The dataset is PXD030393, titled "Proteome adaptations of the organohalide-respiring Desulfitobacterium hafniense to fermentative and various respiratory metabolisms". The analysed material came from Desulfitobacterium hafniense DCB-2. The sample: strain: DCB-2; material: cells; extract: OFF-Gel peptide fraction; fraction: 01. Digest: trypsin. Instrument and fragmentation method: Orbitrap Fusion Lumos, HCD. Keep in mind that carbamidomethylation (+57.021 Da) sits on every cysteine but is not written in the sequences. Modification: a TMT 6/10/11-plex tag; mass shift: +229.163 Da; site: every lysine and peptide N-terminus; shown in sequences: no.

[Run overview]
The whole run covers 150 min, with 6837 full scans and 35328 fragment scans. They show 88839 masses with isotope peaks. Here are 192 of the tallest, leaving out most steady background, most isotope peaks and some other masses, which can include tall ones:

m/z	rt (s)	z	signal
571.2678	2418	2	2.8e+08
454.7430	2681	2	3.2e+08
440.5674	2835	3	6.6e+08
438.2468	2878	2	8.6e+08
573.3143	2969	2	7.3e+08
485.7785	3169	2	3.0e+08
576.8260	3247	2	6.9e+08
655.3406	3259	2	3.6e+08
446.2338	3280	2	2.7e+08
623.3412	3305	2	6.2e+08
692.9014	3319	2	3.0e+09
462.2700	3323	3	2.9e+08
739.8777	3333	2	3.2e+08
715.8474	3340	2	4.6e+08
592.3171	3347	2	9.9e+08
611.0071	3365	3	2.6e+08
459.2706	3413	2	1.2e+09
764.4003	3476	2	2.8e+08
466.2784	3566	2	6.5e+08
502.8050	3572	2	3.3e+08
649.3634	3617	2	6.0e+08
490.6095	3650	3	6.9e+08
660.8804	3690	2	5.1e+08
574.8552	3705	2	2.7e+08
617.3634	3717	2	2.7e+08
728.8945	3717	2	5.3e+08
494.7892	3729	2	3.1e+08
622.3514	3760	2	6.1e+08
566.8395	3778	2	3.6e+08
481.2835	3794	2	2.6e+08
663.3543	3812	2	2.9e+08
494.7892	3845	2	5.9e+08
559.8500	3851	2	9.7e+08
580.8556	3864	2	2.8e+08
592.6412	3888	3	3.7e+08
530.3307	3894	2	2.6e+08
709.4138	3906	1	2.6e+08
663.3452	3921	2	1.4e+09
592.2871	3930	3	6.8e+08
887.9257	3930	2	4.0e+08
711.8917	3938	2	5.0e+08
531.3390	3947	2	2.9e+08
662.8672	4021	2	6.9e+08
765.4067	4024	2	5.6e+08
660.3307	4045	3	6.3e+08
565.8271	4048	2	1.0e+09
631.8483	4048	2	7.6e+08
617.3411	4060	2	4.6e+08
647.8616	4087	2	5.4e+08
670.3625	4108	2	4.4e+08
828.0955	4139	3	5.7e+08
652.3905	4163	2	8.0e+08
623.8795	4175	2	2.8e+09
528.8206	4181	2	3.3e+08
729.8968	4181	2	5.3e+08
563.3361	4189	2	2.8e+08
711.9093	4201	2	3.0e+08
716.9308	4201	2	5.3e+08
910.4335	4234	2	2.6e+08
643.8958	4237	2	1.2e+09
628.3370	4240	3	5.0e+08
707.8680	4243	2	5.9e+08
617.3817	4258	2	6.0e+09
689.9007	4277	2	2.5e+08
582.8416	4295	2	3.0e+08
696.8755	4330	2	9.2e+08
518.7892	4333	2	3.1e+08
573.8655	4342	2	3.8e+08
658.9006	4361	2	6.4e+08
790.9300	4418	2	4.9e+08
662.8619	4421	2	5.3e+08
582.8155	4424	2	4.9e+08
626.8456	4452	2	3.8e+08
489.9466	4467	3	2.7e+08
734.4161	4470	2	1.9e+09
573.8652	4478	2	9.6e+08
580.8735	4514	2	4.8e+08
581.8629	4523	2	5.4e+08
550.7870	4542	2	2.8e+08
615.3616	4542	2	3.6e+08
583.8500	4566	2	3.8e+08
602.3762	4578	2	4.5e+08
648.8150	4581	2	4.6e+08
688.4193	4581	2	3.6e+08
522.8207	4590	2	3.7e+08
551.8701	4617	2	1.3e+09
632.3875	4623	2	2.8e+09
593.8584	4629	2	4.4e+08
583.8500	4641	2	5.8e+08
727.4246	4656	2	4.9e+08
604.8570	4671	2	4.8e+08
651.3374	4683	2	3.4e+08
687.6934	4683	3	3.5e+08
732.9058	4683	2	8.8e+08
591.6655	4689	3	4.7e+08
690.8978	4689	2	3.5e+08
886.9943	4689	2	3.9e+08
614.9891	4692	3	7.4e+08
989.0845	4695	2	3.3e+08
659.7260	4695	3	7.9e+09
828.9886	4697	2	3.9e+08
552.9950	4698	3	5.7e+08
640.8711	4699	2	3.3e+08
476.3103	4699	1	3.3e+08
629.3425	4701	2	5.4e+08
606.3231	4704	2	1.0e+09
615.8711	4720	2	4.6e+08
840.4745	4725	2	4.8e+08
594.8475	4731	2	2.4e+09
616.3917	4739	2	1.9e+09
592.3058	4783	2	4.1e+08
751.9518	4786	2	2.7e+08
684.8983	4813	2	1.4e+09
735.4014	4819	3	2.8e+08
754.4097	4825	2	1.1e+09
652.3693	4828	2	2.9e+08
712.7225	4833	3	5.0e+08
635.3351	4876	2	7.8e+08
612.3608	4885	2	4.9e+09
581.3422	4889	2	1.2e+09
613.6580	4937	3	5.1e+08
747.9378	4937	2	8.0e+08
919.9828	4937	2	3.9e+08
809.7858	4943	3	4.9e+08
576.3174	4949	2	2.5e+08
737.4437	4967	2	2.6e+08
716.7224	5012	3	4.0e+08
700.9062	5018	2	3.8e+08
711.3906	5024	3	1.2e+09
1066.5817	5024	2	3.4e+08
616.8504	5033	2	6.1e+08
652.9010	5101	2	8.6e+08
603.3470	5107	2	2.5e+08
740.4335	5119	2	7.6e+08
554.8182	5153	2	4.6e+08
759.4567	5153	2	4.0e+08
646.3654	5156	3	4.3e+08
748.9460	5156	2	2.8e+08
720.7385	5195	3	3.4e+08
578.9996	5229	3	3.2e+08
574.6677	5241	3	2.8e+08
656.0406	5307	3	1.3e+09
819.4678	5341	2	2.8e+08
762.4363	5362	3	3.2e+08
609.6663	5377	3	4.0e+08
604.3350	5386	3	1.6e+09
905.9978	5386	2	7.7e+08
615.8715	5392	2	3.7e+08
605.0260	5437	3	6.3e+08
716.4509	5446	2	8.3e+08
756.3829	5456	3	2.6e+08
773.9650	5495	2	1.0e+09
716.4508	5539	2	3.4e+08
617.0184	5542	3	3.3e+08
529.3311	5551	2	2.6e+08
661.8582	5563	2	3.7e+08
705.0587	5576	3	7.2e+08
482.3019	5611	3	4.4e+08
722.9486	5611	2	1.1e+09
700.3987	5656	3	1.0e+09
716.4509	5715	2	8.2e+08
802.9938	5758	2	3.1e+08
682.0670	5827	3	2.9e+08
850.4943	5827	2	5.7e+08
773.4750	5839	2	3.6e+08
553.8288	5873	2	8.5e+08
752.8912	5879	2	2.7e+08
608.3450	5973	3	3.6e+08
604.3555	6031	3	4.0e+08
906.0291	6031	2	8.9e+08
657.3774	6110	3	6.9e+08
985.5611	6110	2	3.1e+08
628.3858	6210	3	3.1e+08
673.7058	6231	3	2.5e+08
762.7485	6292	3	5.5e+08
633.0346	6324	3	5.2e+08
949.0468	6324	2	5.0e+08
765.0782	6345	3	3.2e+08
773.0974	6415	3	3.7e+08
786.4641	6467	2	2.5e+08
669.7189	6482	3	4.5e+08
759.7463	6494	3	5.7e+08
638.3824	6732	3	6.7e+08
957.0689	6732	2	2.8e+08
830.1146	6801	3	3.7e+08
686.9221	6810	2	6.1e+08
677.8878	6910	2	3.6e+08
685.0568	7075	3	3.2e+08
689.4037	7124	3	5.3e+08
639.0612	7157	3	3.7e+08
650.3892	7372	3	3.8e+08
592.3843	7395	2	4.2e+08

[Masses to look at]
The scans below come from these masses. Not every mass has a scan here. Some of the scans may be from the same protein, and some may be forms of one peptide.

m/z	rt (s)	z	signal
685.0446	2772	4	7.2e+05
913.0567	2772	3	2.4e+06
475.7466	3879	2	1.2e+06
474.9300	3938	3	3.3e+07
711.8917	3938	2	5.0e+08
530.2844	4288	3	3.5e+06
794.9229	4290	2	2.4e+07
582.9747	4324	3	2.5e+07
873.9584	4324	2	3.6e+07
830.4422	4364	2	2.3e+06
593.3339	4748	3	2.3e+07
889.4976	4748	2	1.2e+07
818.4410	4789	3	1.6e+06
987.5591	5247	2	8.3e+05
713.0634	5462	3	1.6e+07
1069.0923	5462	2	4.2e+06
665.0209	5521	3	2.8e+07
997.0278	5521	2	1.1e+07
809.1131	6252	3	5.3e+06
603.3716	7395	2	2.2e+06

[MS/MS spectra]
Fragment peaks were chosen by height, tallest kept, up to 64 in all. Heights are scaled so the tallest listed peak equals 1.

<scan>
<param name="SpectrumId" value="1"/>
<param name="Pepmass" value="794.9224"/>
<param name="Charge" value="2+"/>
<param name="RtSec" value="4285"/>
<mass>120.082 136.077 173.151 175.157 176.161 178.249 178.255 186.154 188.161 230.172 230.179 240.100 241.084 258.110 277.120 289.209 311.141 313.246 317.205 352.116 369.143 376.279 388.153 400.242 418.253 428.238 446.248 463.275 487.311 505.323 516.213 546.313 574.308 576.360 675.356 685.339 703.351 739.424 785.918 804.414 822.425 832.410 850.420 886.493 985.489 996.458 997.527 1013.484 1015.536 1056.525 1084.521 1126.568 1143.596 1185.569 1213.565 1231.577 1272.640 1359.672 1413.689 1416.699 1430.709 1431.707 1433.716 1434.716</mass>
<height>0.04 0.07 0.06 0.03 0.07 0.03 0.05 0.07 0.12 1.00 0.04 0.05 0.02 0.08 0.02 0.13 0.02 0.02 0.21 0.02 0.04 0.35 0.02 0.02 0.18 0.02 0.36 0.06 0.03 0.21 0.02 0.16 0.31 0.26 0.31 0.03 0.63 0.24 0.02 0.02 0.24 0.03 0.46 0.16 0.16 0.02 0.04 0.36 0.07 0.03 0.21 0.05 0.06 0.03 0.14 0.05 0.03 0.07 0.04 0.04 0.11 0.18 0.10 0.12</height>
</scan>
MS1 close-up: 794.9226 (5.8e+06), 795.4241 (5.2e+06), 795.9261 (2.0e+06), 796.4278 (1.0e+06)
Possible sequences:
1) SEQEFYAEK 99%
Annotated peaks:
120.082,F immonium
136.077,Y immonium
230.172,cleaved tag
240.100,internal EQ-H2O
258.110,internal EQ
277.120,internal EF
289.209,a1
311.141,internal FY
317.205,b1
376.279,y1
418.253,a2
428.238,b2-H2O
446.248,b2
487.311,y2-H2O
505.323,y2
546.313,a3
574.308,b3
576.360,y3
675.356,a4
685.339,b4-H2O
703.351,b4
739.424,y4
785.918,prec-H2O^2
822.425,a5
832.410,b5-H2O
850.420,b5
886.493,y5
985.489,a6
996.458,b6-NH3
997.527,y6-H2O
1013.484,b6
1015.536,y6
1056.525,a7
1084.521,b7
1126.568,y7-NH3
1143.596,y7
1185.569,a8
1213.565,b8
1272.640,y8

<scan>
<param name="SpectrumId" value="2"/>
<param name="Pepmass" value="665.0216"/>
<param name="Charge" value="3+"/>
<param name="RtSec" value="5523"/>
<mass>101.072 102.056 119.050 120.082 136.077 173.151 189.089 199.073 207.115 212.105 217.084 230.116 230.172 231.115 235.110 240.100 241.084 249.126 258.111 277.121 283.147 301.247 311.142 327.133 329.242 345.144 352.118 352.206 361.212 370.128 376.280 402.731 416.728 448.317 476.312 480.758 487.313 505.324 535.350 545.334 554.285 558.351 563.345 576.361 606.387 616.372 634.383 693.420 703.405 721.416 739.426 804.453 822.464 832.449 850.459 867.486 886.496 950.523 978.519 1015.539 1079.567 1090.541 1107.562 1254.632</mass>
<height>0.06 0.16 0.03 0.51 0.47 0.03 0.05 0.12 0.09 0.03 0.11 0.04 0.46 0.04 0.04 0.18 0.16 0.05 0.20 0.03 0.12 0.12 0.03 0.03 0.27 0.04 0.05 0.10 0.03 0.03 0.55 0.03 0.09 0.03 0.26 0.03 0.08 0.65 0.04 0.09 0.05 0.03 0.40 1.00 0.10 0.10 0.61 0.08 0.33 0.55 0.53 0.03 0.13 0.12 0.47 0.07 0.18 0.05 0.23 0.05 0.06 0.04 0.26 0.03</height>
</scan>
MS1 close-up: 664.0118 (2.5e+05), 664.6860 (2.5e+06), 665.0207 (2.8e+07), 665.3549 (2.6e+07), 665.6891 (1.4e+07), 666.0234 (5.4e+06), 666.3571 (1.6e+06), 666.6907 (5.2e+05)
Against scan 1, this peptide measures about 404.21 Da heavier. The peaks in common include scan 1's y1, y2, y3, y4, y5 and y6. Moved by the same mass: that scan's b1 to 721.416 (b5 here), b2 to 850.459 (b6 here), b3 to 978.519 (b7 here), b4 to 1107.562 (b8 here), b5 to 1254.632 (b9 here).
Possible sequences:
1) VFSASEQEFYAEK 99%
Annotated peaks:
101.072,Q immonium
102.056,E immonium
120.082,F immonium
136.077,Y immonium
189.089,internal SE-CO
199.073,internal SE-H2O
207.115,internal FS-CO
217.084,internal SE
230.116,internal EQ-CO
230.172,cleaved tag
235.110,internal FS
240.100,internal EQ-H2O
249.126,internal EF-CO
258.111,internal EQ
277.121,internal EF
283.147,internal FY-CO
301.247,a1
311.142,internal FY
327.133,internal SEQ-H2O
329.242,b1
345.144,internal SEQ
361.212,y4-H2O^2
376.280,y1
448.317,a2
476.312,b2
487.313,y2-H2O
505.324,y2
535.350,a3
545.334,b3-H2O
558.351,y3-H2O
563.345,b3
576.361,y3
606.387,a4
616.372,b4-H2O
634.383,b4
693.420,a5
703.405,b5-H2O
721.416,b5
739.426,y4
822.464,a6
832.449,b6-H2O
850.459,b6
886.496,y5
950.523,a7
978.519,b7
1015.539,y6
1079.567,a8
1090.541,b8-NH3
1107.562,b8
1254.632,b9

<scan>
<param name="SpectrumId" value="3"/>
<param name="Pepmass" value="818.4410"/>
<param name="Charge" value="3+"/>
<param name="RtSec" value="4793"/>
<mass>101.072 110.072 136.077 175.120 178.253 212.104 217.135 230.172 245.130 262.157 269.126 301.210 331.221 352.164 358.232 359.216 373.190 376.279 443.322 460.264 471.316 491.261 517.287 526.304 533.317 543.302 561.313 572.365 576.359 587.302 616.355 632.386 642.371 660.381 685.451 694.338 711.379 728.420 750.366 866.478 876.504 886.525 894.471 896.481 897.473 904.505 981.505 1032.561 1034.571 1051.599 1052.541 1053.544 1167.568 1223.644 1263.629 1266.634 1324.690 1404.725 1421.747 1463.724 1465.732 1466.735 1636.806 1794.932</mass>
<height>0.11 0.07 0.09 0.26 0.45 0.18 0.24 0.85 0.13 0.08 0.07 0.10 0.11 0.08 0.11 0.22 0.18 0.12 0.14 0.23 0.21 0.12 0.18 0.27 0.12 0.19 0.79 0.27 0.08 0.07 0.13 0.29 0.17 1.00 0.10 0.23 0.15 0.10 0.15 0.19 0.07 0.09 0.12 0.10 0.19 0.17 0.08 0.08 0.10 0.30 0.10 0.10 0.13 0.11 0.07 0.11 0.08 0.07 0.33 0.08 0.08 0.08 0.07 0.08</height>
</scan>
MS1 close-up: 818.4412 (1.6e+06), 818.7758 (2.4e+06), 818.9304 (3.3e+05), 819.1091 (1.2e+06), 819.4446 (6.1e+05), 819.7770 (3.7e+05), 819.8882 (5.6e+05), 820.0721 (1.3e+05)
Possible sequences:
1) ETTVPFQPTGDKPVYCR 99%
Annotated peaks:
101.072,Q immonium
136.077,Y immonium
175.120,y1
217.135,internal PF-CO
230.172,cleaved tag
245.130,internal PF
331.221,a1
359.216,b1
373.190,internal PFQ
460.264,b2
526.304,y6^2
533.317,a3
543.302,b3-H2O
561.313,b3
632.386,a4
642.371,b4-H2O
660.381,b4
694.338,y5
711.379,y10^2
728.420,internal PTGDK
876.504,a6
897.473,y13^2
904.505,b6
1032.561,b7
1034.571,y6-NH3
1051.599,y6
1223.644,y8
1324.690,y9
1404.725,y10-NH3
1421.747,y10

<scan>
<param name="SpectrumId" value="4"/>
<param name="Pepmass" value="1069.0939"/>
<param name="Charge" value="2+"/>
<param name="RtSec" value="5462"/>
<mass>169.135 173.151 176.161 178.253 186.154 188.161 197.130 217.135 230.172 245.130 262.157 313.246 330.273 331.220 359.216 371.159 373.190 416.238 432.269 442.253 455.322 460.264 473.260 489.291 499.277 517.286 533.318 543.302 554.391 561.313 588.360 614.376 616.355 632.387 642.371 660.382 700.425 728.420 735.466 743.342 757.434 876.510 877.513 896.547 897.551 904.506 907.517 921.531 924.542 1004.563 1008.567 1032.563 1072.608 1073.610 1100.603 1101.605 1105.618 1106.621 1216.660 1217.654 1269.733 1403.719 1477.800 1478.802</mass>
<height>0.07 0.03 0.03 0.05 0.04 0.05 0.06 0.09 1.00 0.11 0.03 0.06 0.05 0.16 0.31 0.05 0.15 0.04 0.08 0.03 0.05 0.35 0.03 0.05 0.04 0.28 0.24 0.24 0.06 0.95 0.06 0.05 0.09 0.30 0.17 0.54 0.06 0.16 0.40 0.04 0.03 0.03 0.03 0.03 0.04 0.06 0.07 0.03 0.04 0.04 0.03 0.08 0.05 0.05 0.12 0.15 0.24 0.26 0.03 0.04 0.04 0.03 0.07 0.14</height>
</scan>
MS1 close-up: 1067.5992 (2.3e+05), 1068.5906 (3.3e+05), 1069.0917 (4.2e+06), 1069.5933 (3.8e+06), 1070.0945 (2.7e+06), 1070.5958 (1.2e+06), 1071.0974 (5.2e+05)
Compared with scan 3, this peptide measures about 316.13 Da lighter. The peaks in common include that scan's b1, b2, b3, b4, b6 and b7. Shifted by that mass: that scan's y6 to 735.466 (y4 here), y8 to 907.517 (y6 here), y9 to 1008.567 (y7 here), y10 to 1105.618 (y8 here).
Possible sequences:
1) ETTVPFQPTGDKPVY 98%
Annotated peaks:
169.135,internal VP-CO
197.130,internal VP
217.135,internal PF-CO
230.172,cleaved tag
245.130,internal PF
331.220,a1
359.216,b1
371.159,internal PTGD
373.190,internal PFQ
432.269,a2
442.253,b2-H2O
455.322,internal KP
460.264,b2
533.318,a3
543.302,b3-H2O
554.391,internal KPV
561.313,b3
632.387,a4
642.371,b4-H2O
660.382,b4
728.420,internal PTGDK
735.466,y4
757.434,b5
876.510,a6
877.513,a6 M+1
904.506,b6
907.517,y6
1004.563,a7
1008.567,y7
1032.563,b7
1105.618,y8
1106.621,y8 M+1
1216.660,y9-NH3
1217.654,y9-NH3 M+1
1477.800,y11

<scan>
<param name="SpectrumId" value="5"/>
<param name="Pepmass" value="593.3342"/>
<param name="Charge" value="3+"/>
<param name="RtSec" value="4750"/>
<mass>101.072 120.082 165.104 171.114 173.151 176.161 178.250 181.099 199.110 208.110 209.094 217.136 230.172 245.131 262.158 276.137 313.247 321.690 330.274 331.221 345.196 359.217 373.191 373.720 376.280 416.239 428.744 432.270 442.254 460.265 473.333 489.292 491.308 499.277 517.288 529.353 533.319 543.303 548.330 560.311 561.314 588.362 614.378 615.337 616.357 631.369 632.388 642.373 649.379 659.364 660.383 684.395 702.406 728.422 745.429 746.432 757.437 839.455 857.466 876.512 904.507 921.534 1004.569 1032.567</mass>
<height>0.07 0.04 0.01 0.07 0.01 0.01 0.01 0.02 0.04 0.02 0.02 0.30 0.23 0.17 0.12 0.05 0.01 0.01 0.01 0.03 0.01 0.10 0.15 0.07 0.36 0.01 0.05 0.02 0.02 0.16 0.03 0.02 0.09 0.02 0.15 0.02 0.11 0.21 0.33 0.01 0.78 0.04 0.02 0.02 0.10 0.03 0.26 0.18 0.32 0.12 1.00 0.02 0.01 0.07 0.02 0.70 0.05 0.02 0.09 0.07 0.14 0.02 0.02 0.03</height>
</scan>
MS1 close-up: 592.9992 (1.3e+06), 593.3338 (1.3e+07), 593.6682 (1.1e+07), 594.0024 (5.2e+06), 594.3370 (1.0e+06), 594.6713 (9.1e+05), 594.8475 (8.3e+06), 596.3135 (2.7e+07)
Compared with scan 4, this peptide measures about 359.19 Da lighter. Recurring here: that scan's b1, b2, b3, b4, b5, b6 and b7. Shifted by that mass: that scan's y4 to 376.280 (y1 here), y6 to 548.330 (y3 here), y7 to 649.379 (y4 here), y8 to 746.432 (y5 here).
Possible sequences:
1) ETTVPFQPTGDK 99%
Annotated peaks:
101.072,Q immonium
120.082,F immonium
171.114,internal PT-CO
181.099,internal PT-H2O
199.110,internal PT
217.136,internal PF-CO
230.172,cleaved tag
245.131,internal PF
276.137,internal FQ
331.221,a1
359.217,b1
373.191,internal PFQ
373.720,y5^2
376.280,y1
428.744,y6-H2O^2
432.270,a2
442.254,b2-H2O
460.265,b2
491.308,y2
533.319,a3
543.303,b3-H2O
548.330,y3
561.314,b3
631.369,y4-H2O
632.388,a4
642.373,b4-H2O
649.379,y4
660.383,b4
728.422,y5-H2O
746.432,y5
757.437,b5
857.466,y6-NH3
876.512,a6
904.507,b6
1004.569,a7
1032.567,b7

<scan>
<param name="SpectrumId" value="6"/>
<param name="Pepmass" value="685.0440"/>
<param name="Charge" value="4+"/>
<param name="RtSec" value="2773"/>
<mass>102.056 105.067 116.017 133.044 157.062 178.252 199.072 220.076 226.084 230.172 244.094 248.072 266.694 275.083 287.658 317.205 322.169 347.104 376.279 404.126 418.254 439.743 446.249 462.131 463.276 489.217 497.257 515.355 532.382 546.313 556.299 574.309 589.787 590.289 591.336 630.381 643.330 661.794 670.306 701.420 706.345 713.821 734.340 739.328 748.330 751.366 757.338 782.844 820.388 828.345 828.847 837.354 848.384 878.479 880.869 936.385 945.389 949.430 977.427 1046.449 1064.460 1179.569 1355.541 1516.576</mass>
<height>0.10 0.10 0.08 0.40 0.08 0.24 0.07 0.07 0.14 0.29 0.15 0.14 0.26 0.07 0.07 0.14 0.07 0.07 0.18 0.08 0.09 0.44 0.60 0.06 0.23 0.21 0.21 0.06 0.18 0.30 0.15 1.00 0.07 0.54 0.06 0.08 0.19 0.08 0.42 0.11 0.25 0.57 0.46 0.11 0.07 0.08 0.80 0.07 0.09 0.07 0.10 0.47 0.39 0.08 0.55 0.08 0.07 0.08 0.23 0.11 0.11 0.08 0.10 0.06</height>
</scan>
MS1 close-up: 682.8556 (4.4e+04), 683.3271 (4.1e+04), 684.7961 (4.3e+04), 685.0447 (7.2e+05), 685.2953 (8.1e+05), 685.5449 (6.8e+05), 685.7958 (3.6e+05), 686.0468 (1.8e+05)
Possible sequences:
1) SEQCNESCSSCGEDCADRK 99%
Annotated peaks:
102.056,E immonium
133.044,C(cam) immonium
220.076,internal SC-CO
226.084,internal NE-H2O
230.172,cleaved tag
244.094,internal NE
248.072,internal SC
266.694,y2^2
275.083,internal CN
317.205,b1
347.104,internal CGE
376.279,y1
404.126,internal CNE
418.254,a2
439.743,y5^2
446.249,b2
462.131,internal CGED
497.257,y6^2
515.355,y2-NH3
532.382,y2
546.313,a3
556.299,b3-H2O
574.309,b3
590.289,y8^2
630.381,y3-NH3
661.794,y9-NH3^2
670.306,y9^2
701.420,y4-NH3
706.345,a4
713.821,y10^2
734.340,b4
748.330,y11-H2O^2
757.338,y11^2
820.388,a5
828.345,y12-H2O^2
828.847,y12-NH3^2
837.354,y12^2
848.384,b5
878.479,y5
880.869,y13^2
936.385,y14-H2O^2
945.389,y14^2
949.430,a6
977.427,b6
1046.449,b7-H2O
1064.460,b7
1179.569,y8

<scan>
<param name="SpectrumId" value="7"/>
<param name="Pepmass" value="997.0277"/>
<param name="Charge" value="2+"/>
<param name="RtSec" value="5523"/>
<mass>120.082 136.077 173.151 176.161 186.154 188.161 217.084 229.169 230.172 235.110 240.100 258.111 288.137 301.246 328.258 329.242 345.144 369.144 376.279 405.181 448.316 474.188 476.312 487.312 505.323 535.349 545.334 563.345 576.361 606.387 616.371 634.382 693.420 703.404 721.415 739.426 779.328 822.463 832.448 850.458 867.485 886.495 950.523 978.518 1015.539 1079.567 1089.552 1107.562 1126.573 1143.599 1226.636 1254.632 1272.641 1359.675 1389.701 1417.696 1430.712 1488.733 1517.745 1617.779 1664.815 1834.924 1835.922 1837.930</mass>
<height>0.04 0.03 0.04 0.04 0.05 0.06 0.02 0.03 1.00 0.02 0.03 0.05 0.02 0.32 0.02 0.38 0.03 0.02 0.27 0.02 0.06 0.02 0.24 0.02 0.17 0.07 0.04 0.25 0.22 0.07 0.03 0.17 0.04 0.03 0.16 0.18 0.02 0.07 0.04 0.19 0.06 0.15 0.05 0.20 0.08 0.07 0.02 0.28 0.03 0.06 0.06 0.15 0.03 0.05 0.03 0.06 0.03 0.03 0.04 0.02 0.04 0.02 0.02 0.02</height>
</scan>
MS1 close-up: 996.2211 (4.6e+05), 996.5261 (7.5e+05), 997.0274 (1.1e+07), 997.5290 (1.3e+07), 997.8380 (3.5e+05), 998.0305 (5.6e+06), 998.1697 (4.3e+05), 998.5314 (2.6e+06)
Same neutral mass as scan 2, at another charge and at about the same time. Recurring here: that scan's b8, b9, y1, y2, y3, y4, y5 and y6.
Possible sequences:
1) VFSASEQEFYAEK 99%
Annotated peaks:
120.082,F immonium
136.077,Y immonium
217.084,internal SE
230.172,cleaved tag
235.110,internal FS
240.100,internal EQ-H2O
258.111,internal EQ
301.246,a1
329.242,b1
345.144,internal SEQ
376.279,y1
405.181,internal QEF
448.316,a2
474.188,internal SEQE
476.312,b2
487.312,y2-H2O
505.323,y2
535.349,a3
545.334,b3-H2O
563.345,b3
576.361,y3
606.387,a4
616.371,b4-H2O
634.382,b4
693.420,a5
703.404,b5-H2O
721.415,b5
739.426,y4
822.463,a6
832.448,b6-H2O
850.458,b6
886.495,y5
950.523,a7
978.518,b7
1015.539,y6
1079.567,a8
1089.552,b8-H2O
1107.562,b8
1126.573,y7-NH3
1143.599,y7
1226.636,a9
1254.632,b9
1272.641,y8
1359.675,y9
1389.701,a10
1417.696,b10
1430.712,y10
1488.733,b11
1517.745,y11
1617.779,b12
1664.815,y12

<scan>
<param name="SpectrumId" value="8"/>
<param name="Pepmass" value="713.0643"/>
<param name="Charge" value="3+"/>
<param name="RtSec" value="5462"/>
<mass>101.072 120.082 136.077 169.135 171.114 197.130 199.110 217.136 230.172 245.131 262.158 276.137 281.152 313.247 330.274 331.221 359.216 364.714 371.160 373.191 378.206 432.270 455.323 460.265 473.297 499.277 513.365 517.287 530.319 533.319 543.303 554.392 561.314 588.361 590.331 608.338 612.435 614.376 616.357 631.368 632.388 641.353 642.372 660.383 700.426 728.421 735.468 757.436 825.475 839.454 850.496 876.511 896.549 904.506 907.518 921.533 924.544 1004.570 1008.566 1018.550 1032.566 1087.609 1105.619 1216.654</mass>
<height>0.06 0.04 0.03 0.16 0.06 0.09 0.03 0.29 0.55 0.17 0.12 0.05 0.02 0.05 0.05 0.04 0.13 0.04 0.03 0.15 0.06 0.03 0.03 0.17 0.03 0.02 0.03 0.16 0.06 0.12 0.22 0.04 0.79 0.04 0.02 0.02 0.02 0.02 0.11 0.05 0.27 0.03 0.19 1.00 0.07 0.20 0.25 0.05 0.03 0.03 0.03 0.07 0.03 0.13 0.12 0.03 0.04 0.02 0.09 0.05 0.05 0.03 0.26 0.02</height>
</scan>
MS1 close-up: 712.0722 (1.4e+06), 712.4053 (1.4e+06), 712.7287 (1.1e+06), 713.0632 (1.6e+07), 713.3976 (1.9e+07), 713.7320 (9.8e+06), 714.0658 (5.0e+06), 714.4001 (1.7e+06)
Same neutral mass as scan 4, at another charge and at about the same time. Shared peaks include scan 4's b4, b5, b6, b7, y4, y6, y7 and y8.
Possible sequences:
1) ETTVPFQPTGDKPVY 99%
Annotated peaks:
101.072,Q immonium
120.082,F immonium
136.077,Y immonium
169.135,internal VP-CO
171.114,internal PT-CO
197.130,internal VP
199.110,internal PT
217.136,internal PF-CO
230.172,cleaved tag
245.131,internal PF
276.137,internal FQ
281.152,y2
331.221,a1
359.216,b1
371.160,internal PTGD
373.191,internal PFQ
378.206,y3
432.270,a2
455.323,internal KP
460.265,b2
473.297,internal DK
530.319,internal GDK
533.319,a3
543.303,b3-H2O
554.392,internal KPV
561.314,b3
608.338,y9-H2O^2
631.368,internal TGDK
632.388,a4
642.372,b4-H2O
660.383,b4
728.421,internal PTGDK
735.468,y4
757.436,b5
825.475,internal PTGDKP
850.496,y5
876.511,a6
904.506,b6
907.518,y6
1004.570,a7
1008.566,y7
1032.566,b7
1087.609,y8-H2O
1105.619,y8
1216.654,y9-NH3

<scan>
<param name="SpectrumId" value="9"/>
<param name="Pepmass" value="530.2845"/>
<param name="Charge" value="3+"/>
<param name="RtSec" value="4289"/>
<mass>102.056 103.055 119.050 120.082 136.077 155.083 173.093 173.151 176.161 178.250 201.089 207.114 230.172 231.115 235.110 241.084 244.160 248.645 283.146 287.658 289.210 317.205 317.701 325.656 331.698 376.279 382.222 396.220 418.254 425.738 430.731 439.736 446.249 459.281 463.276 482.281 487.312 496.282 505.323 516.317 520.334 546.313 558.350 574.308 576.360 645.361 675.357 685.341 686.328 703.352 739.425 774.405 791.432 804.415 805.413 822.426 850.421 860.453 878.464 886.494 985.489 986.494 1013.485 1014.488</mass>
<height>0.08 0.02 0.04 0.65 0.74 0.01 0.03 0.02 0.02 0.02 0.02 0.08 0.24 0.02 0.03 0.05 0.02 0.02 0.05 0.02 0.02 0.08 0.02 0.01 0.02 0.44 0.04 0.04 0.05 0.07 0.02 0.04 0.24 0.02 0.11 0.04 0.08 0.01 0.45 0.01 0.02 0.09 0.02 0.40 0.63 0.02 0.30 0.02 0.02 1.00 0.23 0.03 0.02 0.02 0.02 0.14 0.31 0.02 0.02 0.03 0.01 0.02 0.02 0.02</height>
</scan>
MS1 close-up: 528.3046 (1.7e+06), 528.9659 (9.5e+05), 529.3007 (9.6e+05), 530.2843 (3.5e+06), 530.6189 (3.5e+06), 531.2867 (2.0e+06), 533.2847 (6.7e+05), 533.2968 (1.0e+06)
Same neutral mass as scan 1, in a different charge state and at about the same time. The peaks in common include scan 1's b4, b5, b6, y1, y2, y3, y4 and y5.
Possible sequences:
1) SEQEFYAEK 99%
Annotated peaks:
102.056,E immonium
120.082,F immonium
136.077,Y immonium
173.093,internal AE-CO
201.089,internal AE
207.114,internal YA-CO
230.172,cleaved tag
235.110,internal YA
244.160,y2-H2O^2
289.210,a1
317.205,b1
376.279,y1
418.254,a2
446.249,b2
487.312,y2-H2O
505.323,y2
546.313,a3
558.350,y3-H2O
574.308,b3
576.360,y3
675.357,a4
685.341,b4-H2O
686.328,b4-NH3
703.352,b4
739.425,y4
822.426,a5
850.421,b5
886.494,y5
985.489,a6
1013.485,b6
1014.488,b6 M+1

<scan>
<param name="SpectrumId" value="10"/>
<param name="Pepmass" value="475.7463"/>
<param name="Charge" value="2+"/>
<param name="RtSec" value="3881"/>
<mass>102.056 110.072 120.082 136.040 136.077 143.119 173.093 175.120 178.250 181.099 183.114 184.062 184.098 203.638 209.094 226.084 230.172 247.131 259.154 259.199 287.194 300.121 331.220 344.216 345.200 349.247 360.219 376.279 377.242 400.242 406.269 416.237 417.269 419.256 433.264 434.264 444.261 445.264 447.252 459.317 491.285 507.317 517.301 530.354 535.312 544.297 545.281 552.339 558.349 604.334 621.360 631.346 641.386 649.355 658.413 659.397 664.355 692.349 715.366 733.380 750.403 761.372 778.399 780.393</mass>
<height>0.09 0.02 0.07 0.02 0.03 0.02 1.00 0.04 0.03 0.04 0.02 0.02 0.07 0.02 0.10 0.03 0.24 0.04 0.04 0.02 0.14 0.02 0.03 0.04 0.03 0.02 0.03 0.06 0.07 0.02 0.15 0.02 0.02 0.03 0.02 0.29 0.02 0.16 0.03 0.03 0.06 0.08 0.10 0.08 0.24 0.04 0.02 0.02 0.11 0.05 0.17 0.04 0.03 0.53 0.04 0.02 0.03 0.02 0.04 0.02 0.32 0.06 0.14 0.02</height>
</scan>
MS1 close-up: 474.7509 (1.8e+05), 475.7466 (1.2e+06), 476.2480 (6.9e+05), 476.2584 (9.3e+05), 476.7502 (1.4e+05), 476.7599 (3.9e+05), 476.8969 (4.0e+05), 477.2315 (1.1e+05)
Possible sequences:
1) GFTNEPG 90%
Annotated peaks:
102.056,E immonium
120.082,F immonium
173.093,y2
230.172,cleaved tag
259.199,a1
287.194,b1
406.269,a2
434.264,b2
507.317,a3
517.301,b3-H2O
535.312,b3
621.360,a4
631.346,b4-H2O
649.355,b4
750.403,a5
761.372,b5-NH3
778.399,b5

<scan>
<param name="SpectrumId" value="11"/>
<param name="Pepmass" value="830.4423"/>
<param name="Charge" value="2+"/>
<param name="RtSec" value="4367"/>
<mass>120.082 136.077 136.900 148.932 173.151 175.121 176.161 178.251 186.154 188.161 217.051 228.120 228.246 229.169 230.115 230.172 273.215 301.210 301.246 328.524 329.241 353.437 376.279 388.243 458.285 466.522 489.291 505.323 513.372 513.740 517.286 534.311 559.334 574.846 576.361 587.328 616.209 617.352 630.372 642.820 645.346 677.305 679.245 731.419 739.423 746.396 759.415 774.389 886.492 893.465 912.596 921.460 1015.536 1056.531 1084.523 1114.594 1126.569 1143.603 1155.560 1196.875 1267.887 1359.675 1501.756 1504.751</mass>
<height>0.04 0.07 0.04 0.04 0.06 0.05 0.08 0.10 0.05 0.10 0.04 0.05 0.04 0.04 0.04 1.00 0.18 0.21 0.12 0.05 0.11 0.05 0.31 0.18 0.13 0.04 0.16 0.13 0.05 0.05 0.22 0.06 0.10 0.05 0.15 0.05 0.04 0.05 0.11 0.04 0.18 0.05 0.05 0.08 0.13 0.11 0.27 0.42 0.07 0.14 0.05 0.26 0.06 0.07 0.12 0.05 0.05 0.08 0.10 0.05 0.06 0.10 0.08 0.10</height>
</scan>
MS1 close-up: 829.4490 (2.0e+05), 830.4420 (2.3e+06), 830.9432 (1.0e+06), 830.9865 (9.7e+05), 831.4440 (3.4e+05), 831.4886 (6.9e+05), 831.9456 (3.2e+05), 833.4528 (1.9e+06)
Against scan 9, the neutral mass is about 71.04 Da heavier. The peaks in common include scan 9's y1, y2, y3, y4 and y5. Shifted by that mass: that scan's b1 to 388.243 (b2 here), b2 to 517.286 (b3 here), b3 to 645.346 (b4 here), b4 to 774.389 (b5 here), b5 to 921.460 (b6 here).
Possible sequences:
1) ASEQEFYAEK 99%
Annotated peaks:
120.082,F immonium
136.077,Y immonium
230.172,cleaved tag
273.215,a1
301.210,b1
376.279,y1
388.243,b2
489.291,a3
505.323,y2
517.286,b3
559.334,y3-NH3
576.361,y3
617.352,a4
645.346,b4
739.423,y4
746.396,a5
774.389,b5
886.492,y5
893.465,a6
921.460,b6
1015.536,y6
1056.531,a7
1084.523,b7
1126.569,y7-NH3
1143.603,y7
1155.560,b8
1359.675,y9

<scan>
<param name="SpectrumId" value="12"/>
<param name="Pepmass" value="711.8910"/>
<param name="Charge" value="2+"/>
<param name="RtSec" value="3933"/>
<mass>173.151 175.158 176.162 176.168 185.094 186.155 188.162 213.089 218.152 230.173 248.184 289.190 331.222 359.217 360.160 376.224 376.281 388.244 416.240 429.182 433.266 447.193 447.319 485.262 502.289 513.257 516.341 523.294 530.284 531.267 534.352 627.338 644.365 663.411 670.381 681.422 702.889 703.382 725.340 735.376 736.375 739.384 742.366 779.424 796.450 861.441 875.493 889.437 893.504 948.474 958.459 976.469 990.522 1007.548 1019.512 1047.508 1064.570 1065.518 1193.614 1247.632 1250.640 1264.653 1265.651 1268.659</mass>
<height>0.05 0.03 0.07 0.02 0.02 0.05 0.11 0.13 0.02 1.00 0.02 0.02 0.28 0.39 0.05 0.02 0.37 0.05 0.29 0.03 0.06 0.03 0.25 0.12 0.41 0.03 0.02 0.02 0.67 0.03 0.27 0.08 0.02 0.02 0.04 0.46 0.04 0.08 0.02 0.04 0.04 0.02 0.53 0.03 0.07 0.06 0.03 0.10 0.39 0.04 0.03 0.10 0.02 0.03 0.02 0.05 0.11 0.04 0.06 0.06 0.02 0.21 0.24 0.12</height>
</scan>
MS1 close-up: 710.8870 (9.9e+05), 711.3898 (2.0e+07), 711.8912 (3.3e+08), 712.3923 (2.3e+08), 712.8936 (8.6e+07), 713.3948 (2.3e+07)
Possible sequences:
1) EGNPDFSAK 99%
Annotated peaks:
185.094,internal PD-CO
213.089,internal PD
230.173,cleaved tag
331.222,a1
359.217,b1
360.160,internal PDF
376.281,y1
388.244,a2
416.240,b2
447.193,internal PDFS
447.319,y2
502.289,a3
513.257,b3-NH3
516.341,y3-H2O
530.284,b3
534.352,y3
627.338,b4
663.411,y4-H2O
681.422,y4
702.889,prec-H2O^2
703.382,prec-NH3^2
725.340,b5-NH3
742.366,b5
779.424,y5-NH3
796.450,y5
861.441,a6
875.493,y6-H2O
889.437,b6
893.504,y6
948.474,a7
958.459,b7-H2O
976.469,b7
990.522,y7-NH3
1007.548,y7
1019.512,a8
1047.508,b8
1064.570,y8

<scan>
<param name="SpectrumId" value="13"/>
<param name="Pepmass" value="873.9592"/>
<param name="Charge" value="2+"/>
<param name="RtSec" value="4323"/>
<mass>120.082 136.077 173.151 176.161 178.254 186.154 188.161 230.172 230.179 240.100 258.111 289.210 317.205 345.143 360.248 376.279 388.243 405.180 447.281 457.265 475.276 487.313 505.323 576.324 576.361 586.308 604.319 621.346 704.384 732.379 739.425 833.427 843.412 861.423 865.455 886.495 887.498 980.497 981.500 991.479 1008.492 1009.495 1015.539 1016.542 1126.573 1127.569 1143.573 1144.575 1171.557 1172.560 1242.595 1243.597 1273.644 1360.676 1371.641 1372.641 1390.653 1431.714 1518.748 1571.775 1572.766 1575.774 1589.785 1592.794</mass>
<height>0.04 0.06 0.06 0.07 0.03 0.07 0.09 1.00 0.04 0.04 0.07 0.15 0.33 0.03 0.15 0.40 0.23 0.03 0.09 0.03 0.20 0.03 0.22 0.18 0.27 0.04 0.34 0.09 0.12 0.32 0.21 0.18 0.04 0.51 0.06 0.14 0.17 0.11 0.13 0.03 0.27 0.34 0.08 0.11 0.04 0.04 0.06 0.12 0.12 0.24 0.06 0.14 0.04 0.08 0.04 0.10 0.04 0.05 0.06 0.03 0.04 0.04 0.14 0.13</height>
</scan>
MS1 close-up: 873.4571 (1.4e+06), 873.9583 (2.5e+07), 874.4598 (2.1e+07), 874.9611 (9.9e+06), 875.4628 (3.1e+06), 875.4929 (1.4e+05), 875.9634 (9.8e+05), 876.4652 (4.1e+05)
Against scan 11, the neutral mass is about 87.03 Da heavier. Recurring here: that scan's y1, y2, y3, y4, y5 and y6. Shifted by that mass: that scan's b1 to 388.243 (b2 here), b2 to 475.276 (b3 here), b3 to 604.319 (b4 here), b4 to 732.379 (b5 here), b5 to 861.423 (b6 here).
Possible sequences:
1) SASEQEFYAEK 99%
Annotated peaks:
120.082,F immonium
136.077,Y immonium
230.172,cleaved tag
240.100,internal EQ-H2O
258.111,internal EQ
289.210,a1
317.205,b1
345.143,internal SEQ
360.248,a2
376.279,y1
388.243,b2
405.180,internal QEF
447.281,a3
457.265,b3-H2O
475.276,b3
487.313,y2-H2O
505.323,y2
576.324,a4
576.361,y3
586.308,b4-H2O
604.319,b4
704.384,a5
732.379,b5
739.425,y4
833.427,a6
843.412,b6-H2O
861.423,b6
886.495,y5
980.497,a7
981.500,a7 M+1
1008.492,b7
1009.495,b7 M+1
1015.539,y6
1126.573,y7-NH3
1127.569,y7-NH3 M+1
1171.557,b8
1242.595,b9
1371.641,b10

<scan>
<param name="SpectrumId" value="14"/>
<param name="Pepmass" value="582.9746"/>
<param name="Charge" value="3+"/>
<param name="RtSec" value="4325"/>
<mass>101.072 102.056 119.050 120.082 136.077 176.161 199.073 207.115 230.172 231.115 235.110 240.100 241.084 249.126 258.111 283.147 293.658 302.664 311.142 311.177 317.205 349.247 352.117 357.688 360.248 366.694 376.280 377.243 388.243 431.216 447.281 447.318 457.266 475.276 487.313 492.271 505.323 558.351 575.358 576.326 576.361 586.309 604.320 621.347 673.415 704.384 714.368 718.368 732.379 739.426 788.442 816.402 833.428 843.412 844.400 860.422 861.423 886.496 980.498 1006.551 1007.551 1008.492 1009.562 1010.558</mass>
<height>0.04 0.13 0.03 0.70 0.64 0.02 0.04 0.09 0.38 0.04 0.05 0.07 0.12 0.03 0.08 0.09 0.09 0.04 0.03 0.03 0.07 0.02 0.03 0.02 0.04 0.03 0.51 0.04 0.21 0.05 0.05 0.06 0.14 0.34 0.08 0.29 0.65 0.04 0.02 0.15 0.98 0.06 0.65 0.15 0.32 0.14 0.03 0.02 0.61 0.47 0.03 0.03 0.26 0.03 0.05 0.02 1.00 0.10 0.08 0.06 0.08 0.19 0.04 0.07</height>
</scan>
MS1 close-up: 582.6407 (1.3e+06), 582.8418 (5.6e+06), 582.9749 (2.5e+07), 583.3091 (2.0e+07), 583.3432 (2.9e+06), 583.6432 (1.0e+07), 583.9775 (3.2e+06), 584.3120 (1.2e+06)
The same neutral mass as scan 13, at another charge and at about the same time. Recurring here: that scan's b5, b6, b7, y1, y2, y3, y4 and y5.
Possible sequences:
1) SASEQEFYAEK 99%
Annotated peaks:
101.072,Q immonium
102.056,E immonium
120.082,F immonium
136.077,Y immonium
207.115,internal YA-CO
230.172,cleaved tag
235.110,internal YA
240.100,internal EQ-H2O
258.111,internal EQ
283.147,internal FY-CO
311.142,internal FY
317.205,b1
360.248,a2
376.280,y1
388.243,b2
447.281,a3
457.266,b3-H2O
475.276,b3
487.313,y2-H2O
505.323,y2
558.351,y3-H2O
576.326,a4
576.361,y3
586.309,b4-H2O
604.320,b4
704.384,a5
714.368,b5-H2O
732.379,b5
739.426,y4
833.428,a6
843.412,b6-H2O
844.400,b6-NH3
861.423,b6
886.496,y5
980.498,a7
1008.492,b7

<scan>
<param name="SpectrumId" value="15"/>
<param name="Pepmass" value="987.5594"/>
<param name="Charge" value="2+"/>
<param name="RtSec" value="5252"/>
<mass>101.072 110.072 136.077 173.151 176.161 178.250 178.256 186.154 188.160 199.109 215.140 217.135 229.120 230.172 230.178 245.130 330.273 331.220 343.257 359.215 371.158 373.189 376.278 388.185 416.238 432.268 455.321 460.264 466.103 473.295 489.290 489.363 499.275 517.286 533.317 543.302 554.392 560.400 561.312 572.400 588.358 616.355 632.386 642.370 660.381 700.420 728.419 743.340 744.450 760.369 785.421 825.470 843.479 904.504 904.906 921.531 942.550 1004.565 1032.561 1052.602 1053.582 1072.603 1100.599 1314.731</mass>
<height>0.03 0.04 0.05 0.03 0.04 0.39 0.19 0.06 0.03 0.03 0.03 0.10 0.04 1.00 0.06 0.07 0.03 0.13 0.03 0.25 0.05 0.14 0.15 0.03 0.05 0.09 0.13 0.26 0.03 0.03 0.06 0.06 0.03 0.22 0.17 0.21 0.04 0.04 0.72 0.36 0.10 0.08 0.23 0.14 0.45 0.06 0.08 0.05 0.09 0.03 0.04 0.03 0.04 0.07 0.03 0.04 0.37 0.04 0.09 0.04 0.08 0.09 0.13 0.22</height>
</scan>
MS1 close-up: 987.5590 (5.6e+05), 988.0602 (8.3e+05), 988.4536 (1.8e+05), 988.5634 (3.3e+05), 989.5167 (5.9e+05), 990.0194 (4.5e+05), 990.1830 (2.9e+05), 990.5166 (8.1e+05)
Compared with scan 8, this peptide measures about 163.07 Da lighter. Recurring here: that scan's b1, b2, b3, b4, b6 and b7. Shifted by that mass: that scan's y3 to 215.140 (y2 here), y4 to 572.400 (y3 here), y6 to 744.450 (y5 here), y8 to 942.550 (y7 here).
Possible sequences:
1) ETTVPFQPTGDKPV 99%
Annotated peaks:
101.072,Q immonium
199.109,internal PT
215.140,y2
217.135,internal PF-CO
230.172,cleaved tag
245.130,internal PF
331.220,a1
359.215,b1
371.158,internal PTGD
373.189,internal PFQ
432.268,a2
455.321,internal KP
460.264,b2
473.295,internal DK
533.317,a3
543.302,b3-H2O
554.392,y3-H2O
561.312,b3
572.400,y3
632.386,a4
642.370,b4-H2O
660.381,b4
728.419,internal PTGDK
744.450,y5
825.470,internal PTGDKP
904.504,b6
942.550,y7
1004.565,a7
1032.561,b7
1052.602,y8-H2O
1053.582,y8-NH3
1314.731,y10

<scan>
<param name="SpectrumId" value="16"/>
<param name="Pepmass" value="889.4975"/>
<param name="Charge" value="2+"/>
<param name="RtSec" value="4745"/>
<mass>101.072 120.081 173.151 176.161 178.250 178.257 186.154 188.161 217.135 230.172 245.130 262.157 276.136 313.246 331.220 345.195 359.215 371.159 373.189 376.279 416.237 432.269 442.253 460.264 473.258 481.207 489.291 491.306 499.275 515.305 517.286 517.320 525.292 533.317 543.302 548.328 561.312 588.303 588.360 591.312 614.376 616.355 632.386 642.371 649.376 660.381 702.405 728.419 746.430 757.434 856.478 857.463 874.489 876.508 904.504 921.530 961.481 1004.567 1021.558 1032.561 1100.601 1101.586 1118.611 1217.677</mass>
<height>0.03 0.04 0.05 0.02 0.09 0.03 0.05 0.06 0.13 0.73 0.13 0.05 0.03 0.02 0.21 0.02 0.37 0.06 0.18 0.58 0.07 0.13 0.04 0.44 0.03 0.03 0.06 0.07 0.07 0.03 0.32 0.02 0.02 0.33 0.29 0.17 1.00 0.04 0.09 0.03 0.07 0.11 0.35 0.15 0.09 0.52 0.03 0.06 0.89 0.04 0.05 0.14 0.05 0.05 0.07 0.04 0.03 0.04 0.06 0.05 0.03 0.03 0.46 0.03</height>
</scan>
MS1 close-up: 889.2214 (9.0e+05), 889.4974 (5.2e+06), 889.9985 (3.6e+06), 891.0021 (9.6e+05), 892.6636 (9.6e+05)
The same neutral mass as scan 5, in a different charge state and at about the same time. The peaks in common include that scan's b5, b6, b7, y1, y2, y3, y4 and y5.
Possible sequences:
1) ETTVPFQPTGDK 99%
Annotated peaks:
101.072,Q immonium
120.081,F immonium
217.135,internal PF-CO
230.172,cleaved tag
245.130,internal PF
276.136,internal FQ
331.220,a1
359.215,b1
371.159,internal PTGD
373.189,internal PFQ
376.279,y1
432.269,a2
442.253,b2-H2O
460.264,b2
491.306,y2
533.317,a3
543.302,b3-H2O
548.328,y3
561.312,b3
632.386,a4
642.371,b4-H2O
649.376,y4
660.381,b4
728.419,y5-H2O
746.430,y5
757.434,b5
856.478,y6-H2O
857.463,y6-NH3
874.489,y6
876.508,a6
904.504,b6
1004.567,a7
1021.558,y7
1032.561,b7
1100.601,y8-H2O
1101.586,y8-NH3
1118.611,y8
1217.677,y9

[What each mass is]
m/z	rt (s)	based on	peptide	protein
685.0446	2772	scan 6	SEQCNESCSSCGEDCADRK	Iron-sulfur cluster carrier protein (B8FRB0)
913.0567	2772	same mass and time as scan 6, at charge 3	SEQCNESCSSCGEDCADRK	Iron-sulfur cluster carrier protein (B8FRB0)
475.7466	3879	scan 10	GFTNEPG	Uncharacterized protein (B8FZX6)
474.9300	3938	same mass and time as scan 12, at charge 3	EGNPDFSAK	Iron-sulfur cluster carrier protein (B8FRB0)
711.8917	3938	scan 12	EGNPDFSAK	Iron-sulfur cluster carrier protein (B8FRB0)
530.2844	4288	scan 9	SEQEFYAEK	Uncharacterized protein (B8FZX6)
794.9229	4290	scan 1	SEQEFYAEK	Uncharacterized protein (B8FZX6)
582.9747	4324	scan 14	SASEQEFYAEK	Uncharacterized protein (B8FZX6)
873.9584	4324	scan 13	SASEQEFYAEK	Uncharacterized protein (B8FZX6)
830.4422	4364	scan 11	ASEQEFYAEK	Uncharacterized protein (B8FZX6)
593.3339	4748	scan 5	ETTVPFQPTGDK	Uncharacterized protein (B8FZX6)
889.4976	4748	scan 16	ETTVPFQPTGDK	Uncharacterized protein (B8FZX6)
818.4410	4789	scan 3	ETTVPFQPTGDKPVYCR	Uncharacterized protein (B8FZX6)
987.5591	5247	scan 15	ETTVPFQPTGDKPV	Uncharacterized protein (B8FZX6)
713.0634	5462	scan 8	ETTVPFQPTGDKPVY	Uncharacterized protein (B8FZX6)
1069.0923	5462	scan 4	ETTVPFQPTGDKPVY	Uncharacterized protein (B8FZX6)
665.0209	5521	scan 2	VFSASEQEFYAEK	Uncharacterized protein (B8FZX6)
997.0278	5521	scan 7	VFSASEQEFYAEK	Uncharacterized protein (B8FZX6)
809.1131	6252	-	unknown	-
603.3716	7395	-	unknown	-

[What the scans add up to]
- Scans 1, 2, 3, 4, 5, 7, 8, 9, 10, 11, 13, 14, 15 and 16: 9 peptides of Uncharacterized protein (Dhaf_1141, B8FZX6). These scans cover residues 17-36 and 74-90 of its 101 residues.
- Scans 6 and 12: 2 peptides of Iron-sulfur cluster carrier protein (Dhaf_1985, B8FRB0). These scans cover residues 2-29 of its 282 residues.